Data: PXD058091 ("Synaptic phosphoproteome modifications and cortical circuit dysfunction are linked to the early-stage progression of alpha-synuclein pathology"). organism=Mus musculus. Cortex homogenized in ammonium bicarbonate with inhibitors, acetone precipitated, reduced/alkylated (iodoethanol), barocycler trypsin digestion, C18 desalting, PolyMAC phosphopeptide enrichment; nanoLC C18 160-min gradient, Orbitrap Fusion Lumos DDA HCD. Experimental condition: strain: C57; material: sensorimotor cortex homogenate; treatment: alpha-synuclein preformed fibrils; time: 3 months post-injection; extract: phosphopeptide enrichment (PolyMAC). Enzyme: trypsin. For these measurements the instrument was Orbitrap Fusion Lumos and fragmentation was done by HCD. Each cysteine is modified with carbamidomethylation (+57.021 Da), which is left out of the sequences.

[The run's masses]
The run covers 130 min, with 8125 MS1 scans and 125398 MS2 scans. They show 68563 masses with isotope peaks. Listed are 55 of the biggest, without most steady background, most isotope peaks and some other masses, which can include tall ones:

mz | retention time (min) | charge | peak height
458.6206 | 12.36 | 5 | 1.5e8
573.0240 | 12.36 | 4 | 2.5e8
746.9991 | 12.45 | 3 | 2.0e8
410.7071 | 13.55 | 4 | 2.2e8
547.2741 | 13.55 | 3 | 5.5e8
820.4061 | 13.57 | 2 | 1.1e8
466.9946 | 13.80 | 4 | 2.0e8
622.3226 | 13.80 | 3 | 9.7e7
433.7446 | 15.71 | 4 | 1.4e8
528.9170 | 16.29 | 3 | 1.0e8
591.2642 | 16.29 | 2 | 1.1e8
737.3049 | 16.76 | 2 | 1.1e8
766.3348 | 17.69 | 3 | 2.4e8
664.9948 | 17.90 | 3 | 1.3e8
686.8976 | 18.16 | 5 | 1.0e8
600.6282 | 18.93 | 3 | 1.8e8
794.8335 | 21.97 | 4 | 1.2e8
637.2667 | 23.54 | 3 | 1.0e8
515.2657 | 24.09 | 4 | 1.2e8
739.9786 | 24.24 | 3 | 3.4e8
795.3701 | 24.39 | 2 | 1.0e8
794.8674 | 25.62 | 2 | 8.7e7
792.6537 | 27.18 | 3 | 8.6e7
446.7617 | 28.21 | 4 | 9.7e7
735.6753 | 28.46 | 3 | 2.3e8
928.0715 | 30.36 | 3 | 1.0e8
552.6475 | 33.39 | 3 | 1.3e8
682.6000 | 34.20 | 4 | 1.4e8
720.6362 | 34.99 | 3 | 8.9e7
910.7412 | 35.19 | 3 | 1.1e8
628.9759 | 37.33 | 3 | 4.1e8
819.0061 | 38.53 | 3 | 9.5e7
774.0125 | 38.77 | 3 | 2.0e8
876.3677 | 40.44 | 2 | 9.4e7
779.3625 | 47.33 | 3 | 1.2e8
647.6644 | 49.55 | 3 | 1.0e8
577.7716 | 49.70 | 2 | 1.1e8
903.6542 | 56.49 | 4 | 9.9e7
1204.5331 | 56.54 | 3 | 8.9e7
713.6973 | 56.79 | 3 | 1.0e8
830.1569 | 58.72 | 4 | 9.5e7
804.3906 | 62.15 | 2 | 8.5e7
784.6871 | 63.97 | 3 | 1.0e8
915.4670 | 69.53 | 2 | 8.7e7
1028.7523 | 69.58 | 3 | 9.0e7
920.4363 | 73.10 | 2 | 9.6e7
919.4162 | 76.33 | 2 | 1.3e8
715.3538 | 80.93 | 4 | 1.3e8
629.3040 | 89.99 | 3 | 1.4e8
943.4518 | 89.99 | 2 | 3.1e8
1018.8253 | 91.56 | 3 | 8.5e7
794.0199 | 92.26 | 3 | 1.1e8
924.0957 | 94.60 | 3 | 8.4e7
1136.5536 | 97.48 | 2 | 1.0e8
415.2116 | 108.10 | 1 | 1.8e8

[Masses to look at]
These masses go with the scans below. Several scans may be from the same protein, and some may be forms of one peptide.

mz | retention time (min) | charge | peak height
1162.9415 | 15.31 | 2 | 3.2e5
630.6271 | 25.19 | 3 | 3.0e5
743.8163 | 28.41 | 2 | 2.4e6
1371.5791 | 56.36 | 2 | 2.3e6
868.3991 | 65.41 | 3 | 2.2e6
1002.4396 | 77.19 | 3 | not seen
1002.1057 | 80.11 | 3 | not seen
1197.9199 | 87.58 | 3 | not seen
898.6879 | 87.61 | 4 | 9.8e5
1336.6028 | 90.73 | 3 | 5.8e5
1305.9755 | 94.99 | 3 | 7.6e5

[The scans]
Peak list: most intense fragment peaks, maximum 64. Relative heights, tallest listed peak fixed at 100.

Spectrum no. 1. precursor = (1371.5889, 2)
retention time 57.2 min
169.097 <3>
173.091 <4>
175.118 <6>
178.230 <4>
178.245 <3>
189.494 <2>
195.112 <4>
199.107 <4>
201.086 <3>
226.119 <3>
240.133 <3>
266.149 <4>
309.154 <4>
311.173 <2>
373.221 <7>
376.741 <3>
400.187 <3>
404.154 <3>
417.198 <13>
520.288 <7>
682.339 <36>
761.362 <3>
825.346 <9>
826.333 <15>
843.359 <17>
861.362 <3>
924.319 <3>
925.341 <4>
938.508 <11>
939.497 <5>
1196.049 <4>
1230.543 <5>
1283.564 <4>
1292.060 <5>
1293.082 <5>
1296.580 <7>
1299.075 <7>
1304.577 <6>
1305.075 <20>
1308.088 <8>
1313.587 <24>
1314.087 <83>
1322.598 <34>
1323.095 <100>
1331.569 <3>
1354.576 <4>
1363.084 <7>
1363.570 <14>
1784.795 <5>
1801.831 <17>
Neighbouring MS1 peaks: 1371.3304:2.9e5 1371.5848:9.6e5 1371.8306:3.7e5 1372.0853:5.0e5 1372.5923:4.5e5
Best hit: QGS[+79.9663]RESTDGSTNSNSSEGTFIFPTR - 0.25; alternatively QGSRES[+79.9663]TDGSTNSNSSEGTFIFPTR - 0.25; alternatively QGSREST[+79.9663]DGSTNSNSSEGTFIFPTR - 0.05
Protein: Regulating synaptic membrane exocytosis protein 3 (Rims3, Q80U57), if the peptide is right
Fragment matches (first sequence):
- 175.118: y1
- 373.221: y3
- 520.288: y4
- 843.359: b8-H3PO4
- 938.508: y8
- 1322.598: precursor-H3PO4²⁺
- 1323.095: precursor-H3PO4²⁺ M+1
- 1784.795: y17-NH3
- 1801.831: y17

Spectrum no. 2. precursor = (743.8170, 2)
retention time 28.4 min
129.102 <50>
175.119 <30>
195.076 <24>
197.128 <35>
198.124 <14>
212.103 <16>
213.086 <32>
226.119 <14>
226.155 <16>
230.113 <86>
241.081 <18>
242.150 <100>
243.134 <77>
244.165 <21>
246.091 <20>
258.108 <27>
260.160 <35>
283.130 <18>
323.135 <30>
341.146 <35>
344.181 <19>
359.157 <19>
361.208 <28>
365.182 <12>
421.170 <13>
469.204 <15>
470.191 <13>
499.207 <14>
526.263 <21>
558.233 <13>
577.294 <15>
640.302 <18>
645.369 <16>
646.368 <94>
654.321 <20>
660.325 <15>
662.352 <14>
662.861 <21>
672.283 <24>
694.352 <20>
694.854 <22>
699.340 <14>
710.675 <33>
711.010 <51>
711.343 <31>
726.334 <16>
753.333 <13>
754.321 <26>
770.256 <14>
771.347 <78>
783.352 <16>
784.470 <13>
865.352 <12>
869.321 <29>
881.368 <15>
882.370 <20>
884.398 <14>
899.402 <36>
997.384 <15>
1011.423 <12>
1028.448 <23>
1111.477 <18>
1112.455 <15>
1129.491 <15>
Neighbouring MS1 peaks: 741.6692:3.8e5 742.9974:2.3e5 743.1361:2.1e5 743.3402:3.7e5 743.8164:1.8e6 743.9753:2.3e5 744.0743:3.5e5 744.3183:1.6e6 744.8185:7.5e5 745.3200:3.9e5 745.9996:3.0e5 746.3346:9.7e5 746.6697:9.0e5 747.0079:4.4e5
Best hit: MNS[+79.9663]KDNVQETQI - 0.99
Protein: Leucine-rich repeat-containing protein 4C (Lrrc4c, Q8C031)
Fragment matches:
- 242.150: y2-H2O
- 243.134: y2-NH3
- 246.091: b2
- 260.160: y2
- 341.146: int(QET-H2O)
- 344.181: y3-NH3
- 359.157: int(QET)
- 361.208: y3
- 558.233: b5-H3PO4
- 672.283: b6-H3PO4
- 770.256: b6
- 771.347: b7-H3PO4
- 869.321: b7
- 899.402: b8-H3PO4
- 997.384: b8
- 1028.448: b9-H3PO4
- 1129.491: b10-H3PO4

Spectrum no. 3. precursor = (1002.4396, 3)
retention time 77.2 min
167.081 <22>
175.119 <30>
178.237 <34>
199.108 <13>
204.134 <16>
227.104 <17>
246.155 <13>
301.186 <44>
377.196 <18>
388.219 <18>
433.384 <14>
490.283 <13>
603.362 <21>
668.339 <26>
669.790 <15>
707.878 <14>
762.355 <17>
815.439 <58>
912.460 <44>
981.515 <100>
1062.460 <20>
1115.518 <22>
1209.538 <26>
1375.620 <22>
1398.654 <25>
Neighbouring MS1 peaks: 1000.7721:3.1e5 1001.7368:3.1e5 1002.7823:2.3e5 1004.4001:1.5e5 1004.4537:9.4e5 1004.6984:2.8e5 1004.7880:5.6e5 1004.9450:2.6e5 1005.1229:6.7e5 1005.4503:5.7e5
Best hit: DMPHPLAGSSSEEAVGGDSTPS[+79.9663]PDLLMAR selected as M+1 - 0.90
Protein: Sorting nexin-30 (Snx30, Q8CE50)
Fragment matches:
- 175.119: y1
- 199.108: int(TP)
- 246.155: y2
- 377.196: y3
- 490.283: y4
- 603.362: y5
- 669.790: b13²⁺
- 762.355: b7
- 815.439: y7
- 981.515: y9-H3PO4
- 1062.460: b11-H2O
- 1209.538: b12
- 1398.654: y14-H3PO4

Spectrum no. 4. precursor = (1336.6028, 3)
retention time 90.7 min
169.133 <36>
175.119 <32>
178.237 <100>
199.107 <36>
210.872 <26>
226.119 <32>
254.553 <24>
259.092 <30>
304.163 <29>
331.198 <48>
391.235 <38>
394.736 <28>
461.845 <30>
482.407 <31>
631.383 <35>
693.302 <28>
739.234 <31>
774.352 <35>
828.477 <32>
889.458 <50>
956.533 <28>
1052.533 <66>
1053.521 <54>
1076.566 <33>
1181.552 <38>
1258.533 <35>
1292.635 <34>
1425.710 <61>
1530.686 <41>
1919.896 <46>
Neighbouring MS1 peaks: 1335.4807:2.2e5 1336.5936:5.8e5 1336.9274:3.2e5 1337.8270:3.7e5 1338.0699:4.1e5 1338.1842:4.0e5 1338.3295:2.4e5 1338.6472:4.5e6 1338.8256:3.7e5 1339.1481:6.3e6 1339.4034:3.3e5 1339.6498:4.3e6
Best hit: ANPPPVLVNT[+79.9663]DSLETPTYVN[+0.9840]GTDADYEYEEITLER selected as M+1 - 0.20; alternatively ANPPPVLVNTDSLETPTY[+79.9663]VNGTDADYEYEEITLER selected as M+2 - 0.15; alternatively ANPPPVLVN[+0.9840]T[+79.9663]DSLETPTYVNGTDADYEYEEITLER selected as M+1 - 0.05; alternatively ANPPPVLVNTDSLET[+79.9663]PTYVNGTDADYEYEEITLER selected as M+2 - 0.05
Protein: Disks large homolog 1 (Dlg1, Q811D0), if the peptide is right
Fragment matches (first sequence):
- 175.119: y1
- 304.163: y2
- 391.235: int(PPPV)
- 631.383: y5
- 889.458: y7
- 1052.533: y8
- 1181.552: y9
- 1530.686: y12

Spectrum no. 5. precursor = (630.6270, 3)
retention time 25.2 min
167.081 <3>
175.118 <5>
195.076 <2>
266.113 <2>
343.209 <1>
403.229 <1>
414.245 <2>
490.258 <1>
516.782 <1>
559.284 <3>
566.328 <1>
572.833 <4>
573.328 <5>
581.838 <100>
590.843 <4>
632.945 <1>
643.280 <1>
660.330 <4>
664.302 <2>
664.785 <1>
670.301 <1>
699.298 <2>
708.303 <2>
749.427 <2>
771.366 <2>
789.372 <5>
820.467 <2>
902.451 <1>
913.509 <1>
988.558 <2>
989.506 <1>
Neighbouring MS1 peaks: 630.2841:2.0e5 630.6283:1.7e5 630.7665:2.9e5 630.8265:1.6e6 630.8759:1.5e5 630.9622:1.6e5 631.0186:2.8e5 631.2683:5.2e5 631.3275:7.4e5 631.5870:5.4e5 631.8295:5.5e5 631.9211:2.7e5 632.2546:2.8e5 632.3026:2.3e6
Best hit: QEGFS[+79.9663]DRIVLCTLDR selected as M+1 - 0.60
Protein: Apoptosis-inducing factor 3 (Aifm3, Q3TY86), if the peptide is right
Fragment matches:
- 175.118: y1
- 403.229: y3
- 573.328: y9²⁺
- 664.302: y5

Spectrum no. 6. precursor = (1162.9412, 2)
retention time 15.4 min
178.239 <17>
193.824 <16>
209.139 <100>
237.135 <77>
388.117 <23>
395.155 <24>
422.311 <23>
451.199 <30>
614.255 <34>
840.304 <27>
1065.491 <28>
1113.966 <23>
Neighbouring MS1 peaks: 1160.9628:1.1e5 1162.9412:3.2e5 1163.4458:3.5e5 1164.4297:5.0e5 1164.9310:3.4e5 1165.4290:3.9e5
Best hit: HVTSNASDSES[+79.9663]SYHEYGCSK - 0.10; alternatively HVTSNASDSESS[+79.9663]YHEYGCSK - 0.10; alternatively HVTSNAS[+79.9663]DSESSYHEYGCSK - 0.10; alternatively HVTS[+79.9663]NASDSESSYHEYGCSK - 0.10
Protein: a variant or close relative of Disks large homolog 1 (Dlg1, Q811D0), if the peptide is right
Fragment matches (first sequence):
- 209.139: a2
- 237.135: b2
- 451.199: y4
- 614.255: y5
- 1113.966: precursor-H3PO4²⁺

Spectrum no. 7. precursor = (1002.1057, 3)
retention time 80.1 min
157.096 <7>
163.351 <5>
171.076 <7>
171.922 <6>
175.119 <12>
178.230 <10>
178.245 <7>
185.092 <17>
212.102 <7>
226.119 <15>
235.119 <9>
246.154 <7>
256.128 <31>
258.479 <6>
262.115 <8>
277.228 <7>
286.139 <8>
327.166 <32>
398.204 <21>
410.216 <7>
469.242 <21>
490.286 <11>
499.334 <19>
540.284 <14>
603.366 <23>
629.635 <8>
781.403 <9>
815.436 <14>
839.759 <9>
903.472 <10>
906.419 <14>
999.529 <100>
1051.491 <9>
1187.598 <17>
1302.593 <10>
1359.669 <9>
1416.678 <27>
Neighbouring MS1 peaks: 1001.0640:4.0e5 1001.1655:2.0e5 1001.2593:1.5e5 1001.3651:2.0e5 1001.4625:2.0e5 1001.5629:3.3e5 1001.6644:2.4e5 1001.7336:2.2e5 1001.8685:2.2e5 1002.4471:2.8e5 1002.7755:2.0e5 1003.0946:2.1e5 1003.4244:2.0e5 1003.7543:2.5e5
Best hit: DMPHPLAGSS[+79.9663]SEEAVGGDSTPSPDLLMAR - 0.40; alternatively DMPHPLAGSSS[+79.9663]EEAVGGDSTPSPDLLMAR - 0.40; alternatively DMPHPLAGS[+79.9663]SSEEAVGGDSTPSPDLLMAR - 0.10
Protein: Sorting nexin-30 (Snx30, Q8CE50)
Fragment matches (first sequence):
- 157.096: int(VG)
- 175.119: y1
- 185.092: int(PS)
- 235.119: int(PH)
- 246.154: y2
- 286.139: int(STP)
- 490.286: y4
- 603.366: y5
- 815.436: y7
- 906.419: b9
- 999.529: y9
- 1187.598: y11
- 1359.669: y13
- 1416.678: y14

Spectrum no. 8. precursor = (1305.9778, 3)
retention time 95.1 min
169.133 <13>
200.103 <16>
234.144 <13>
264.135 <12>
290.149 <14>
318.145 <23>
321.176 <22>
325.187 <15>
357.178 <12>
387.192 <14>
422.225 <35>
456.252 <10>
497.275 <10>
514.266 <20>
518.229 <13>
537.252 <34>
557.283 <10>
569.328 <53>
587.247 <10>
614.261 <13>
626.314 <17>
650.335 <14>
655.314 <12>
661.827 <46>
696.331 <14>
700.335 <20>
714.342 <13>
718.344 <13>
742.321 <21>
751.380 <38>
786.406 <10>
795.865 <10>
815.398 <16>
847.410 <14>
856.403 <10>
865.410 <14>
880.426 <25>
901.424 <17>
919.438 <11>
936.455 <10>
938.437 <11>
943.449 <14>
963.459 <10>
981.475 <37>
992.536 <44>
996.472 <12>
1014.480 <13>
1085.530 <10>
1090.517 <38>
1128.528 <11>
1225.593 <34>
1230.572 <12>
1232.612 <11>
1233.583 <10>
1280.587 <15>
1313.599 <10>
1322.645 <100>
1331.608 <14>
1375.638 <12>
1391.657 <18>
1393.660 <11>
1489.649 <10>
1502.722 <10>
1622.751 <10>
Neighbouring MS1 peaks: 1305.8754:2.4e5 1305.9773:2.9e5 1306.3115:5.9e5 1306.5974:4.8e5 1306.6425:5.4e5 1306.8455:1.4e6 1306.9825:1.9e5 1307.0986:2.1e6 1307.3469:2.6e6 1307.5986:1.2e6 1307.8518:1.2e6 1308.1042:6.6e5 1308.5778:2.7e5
Best hit: QCEPVQPVTTWEIASLPSTAVTSETLPGSLS[+79.9663]PPVEK - 0.50; alternatively QCEPVQPVTTWEIASLPSTAVTSETLPGS[+79.9663]LSPPVEK - 0.10
Protein: Disks large homolog 1 (Dlg1, Q811D0), if the peptide is right
Fragment matches (first sequence):
- 325.187: int(PVQ)
- 357.178: int(PSTA)
- 518.229: int(TTWE)
- 537.252: y10-NH3²⁺
- 569.328: y5
- 614.261: b5
- 714.342: int(PVTTWE)
- 742.321: b6
- 936.455: y8
- 938.437: b8
- 981.475: y19-H2O²⁺
- 992.536: y10-H3PO4
- 1090.517: y10
- 1502.722: y14-H2O
- 1622.751: b14-NH3

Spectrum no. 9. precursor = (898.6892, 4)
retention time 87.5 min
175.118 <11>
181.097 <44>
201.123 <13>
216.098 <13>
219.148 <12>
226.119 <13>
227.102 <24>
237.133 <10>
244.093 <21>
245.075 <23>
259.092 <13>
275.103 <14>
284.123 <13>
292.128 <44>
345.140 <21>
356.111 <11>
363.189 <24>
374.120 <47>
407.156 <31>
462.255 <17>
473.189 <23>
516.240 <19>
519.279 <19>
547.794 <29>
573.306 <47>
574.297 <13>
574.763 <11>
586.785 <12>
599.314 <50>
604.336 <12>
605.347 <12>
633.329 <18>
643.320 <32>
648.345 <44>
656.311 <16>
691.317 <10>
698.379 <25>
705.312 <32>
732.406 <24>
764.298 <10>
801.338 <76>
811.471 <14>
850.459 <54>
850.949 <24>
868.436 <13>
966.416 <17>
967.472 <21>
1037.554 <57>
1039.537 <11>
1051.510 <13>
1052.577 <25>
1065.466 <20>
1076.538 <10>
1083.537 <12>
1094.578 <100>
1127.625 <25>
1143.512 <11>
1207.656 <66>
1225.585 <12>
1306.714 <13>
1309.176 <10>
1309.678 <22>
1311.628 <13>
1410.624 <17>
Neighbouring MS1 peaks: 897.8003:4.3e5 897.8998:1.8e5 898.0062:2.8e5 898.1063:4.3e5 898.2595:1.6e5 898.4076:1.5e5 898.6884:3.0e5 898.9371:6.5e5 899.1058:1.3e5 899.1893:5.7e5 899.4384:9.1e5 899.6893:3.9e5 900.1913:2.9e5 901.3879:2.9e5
Best hit: YQDEEVLPPEHIS[+79.9663]PQVTNEVLGPELVHVSEK - 0.80; alternatively YQDEEVLPPEHISPQVT[+79.9663]NEVLGPELVHVSEK - 0.10
Protein: Disks large homolog 1 (Dlg1, Q811D0)
Fragment matches (first sequence):
- 275.103: b2-NH3
- 284.123: int(GPE)
- 292.128: b2
- 345.140: int(TNE)
- 356.111: int(DEE-H2O)
- 363.189: y3
- 374.120: int(DEE)
- 407.156: b3
- 462.255: y4
- 473.189: int(DEEV)
- 519.279: y9²⁺
- 547.794: y10²⁺
- 574.297: int(PPEHI)
- 599.314: y5
- 604.336: y11²⁺
- 698.379: y6
- 764.298: b6
- 811.471: y7
- 1037.554: y9
- 1094.578: y10
- 1143.512: b19²⁺
- 1207.656: y11
- 1306.714: y12
- 1309.176: y24-H3PO4²⁺
- 1309.678: y24-H3PO4²⁺ M+1

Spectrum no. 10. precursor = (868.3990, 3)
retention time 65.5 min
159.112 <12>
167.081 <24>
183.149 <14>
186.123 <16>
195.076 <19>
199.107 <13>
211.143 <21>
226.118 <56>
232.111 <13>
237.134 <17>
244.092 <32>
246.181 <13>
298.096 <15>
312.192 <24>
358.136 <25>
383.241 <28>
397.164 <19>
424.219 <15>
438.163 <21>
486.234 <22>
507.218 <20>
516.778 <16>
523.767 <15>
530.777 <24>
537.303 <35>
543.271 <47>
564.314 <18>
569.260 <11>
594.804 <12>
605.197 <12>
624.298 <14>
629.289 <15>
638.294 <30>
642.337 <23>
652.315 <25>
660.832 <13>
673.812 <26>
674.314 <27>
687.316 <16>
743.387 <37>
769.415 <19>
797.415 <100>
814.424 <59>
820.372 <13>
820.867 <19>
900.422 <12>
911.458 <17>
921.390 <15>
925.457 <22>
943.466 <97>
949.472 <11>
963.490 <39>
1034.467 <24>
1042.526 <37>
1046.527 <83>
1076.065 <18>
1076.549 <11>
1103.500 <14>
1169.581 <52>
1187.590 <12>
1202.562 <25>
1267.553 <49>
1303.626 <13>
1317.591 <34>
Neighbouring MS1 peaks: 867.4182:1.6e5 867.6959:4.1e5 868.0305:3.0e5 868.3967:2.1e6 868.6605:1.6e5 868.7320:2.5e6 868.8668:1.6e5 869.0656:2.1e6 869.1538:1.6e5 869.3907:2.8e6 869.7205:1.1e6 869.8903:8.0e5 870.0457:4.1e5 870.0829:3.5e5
Best hit: LPTPQPYPS[+79.9663]PQDCVEATVCHVK - 0.90
Protein: Apoptosis-inducing factor 3 (Aifm3, Q3TY86)
Fragment matches:
- 183.149: a2
- 199.107: int(PT)
- 211.143: b2
- 226.118: int(PQ)
- 237.134: int(HV)
- 244.092: int(QD)
- 246.181: y2
- 298.096: int(CH)
- 312.192: b3
- 383.241: y3
- 397.164: int(VCH)
- 424.219: int(PTPQ)
- 486.234: int(PQPY)
- 537.303: b5
- 543.271: y4
- 605.197: int(PS[+79.9663]PQD)
- 642.337: y5
- 743.387: y6
- 797.415: b7
- 814.424: y7
- 925.457: y8-H2O
- 943.466: y8
- 963.490: b9-H3PO4
- 1042.526: y9
- 1202.562: y10
- 1303.626: b12-H3PO4
- 1317.591: y11

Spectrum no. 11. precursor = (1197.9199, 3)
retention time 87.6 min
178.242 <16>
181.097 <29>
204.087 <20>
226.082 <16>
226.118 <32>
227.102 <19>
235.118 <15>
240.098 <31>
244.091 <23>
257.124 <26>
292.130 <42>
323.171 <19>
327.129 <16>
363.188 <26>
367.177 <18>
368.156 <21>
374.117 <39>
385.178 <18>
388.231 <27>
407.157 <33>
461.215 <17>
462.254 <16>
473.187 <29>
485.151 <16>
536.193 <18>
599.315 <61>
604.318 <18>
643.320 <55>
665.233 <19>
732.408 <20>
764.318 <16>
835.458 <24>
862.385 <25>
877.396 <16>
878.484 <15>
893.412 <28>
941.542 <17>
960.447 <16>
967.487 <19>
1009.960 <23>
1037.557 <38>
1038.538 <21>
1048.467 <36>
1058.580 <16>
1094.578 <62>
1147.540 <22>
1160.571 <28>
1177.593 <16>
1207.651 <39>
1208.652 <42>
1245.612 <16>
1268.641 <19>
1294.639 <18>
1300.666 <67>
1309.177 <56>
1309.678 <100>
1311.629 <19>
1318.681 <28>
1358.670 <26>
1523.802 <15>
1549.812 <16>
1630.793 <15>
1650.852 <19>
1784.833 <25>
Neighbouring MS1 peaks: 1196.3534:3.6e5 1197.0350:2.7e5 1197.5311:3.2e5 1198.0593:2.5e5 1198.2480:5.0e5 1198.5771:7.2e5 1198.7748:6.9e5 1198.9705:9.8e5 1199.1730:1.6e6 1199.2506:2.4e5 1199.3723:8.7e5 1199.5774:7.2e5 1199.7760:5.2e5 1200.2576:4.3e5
Best hit: YQDEEVLPPEHIS[+79.9663]PQVTNEVLGPELVHVSEK - 0.85
Protein: Disks large homolog 1 (Dlg1, Q811D0)
Fragment matches:
- 292.130: b2
- 363.188: y3
- 374.117: int(DEE)
- 407.157: b3
- 461.215: int(PPEH)
- 462.254: y4
- 473.187: int(DEEV)
- 536.193: b4
- 599.315: y5
- 665.233: b5
- 764.318: b6
- 877.396: b7
- 1037.557: y9
- 1094.578: y10
- 1207.651: y11
- 1208.652: y11 M+1
- 1300.666: y23-H2O²⁺
- 1309.177: y24-H3PO4²⁺
- 1309.678: y24-H3PO4²⁺ M+1
- 1549.812: y14
- 1650.852: y15

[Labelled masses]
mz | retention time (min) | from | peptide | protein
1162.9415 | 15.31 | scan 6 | HVTSNASDSES[+79.9663]SYHEYGCSK (only a guess) | a variant or close relative of Dlg1, if the peptide is right
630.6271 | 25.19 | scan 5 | QEGFS[+79.9663]DRIVLCTLDR selected as M+1 (uncertain) | Aifm3, if the peptide is right
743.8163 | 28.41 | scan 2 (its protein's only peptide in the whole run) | MNS[+79.9663]KDNVQETQI | Lrrc4c (rests on one peptide)
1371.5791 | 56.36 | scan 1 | QGS[+79.9663]RESTDGSTNSNSSEGTFIFPTR (only a guess) | Rims3, if the peptide is right
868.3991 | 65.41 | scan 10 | LPTPQPYPS[+79.9663]PQDCVEATVCHVK | Aifm3
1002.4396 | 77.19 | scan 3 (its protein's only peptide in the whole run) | DMPHPLAGSSSEEAVGGDSTPS[+79.9663]PDLLMAR selected as M+1 | Snx30 (rests on one peptide)
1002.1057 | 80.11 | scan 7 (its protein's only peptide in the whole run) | DMPHPLAGSS[+79.9663]SEEAVGGDSTPSPDLLMAR (site uncertain) | Snx30 (rests on one peptide)
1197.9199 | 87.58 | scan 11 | YQDEEVLPPEHIS[+79.9663]PQVTNEVLGPELVHVSEK | Dlg1
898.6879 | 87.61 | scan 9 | YQDEEVLPPEHIS[+79.9663]PQVTNEVLGPELVHVSEK (site uncertain) | Dlg1
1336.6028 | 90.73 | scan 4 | ANPPPVLVNT[+79.9663]DSLETPTYVN[+0.9840]GTDADYEYEEITLER selected as M+1 (only a guess) | Dlg1, if the peptide is right
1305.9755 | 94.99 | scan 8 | QCEPVQPVTTWEIASLPSTAVTSETLPGSLS[+79.9663]PPVEK (only a guess) | Dlg1, if the peptide is right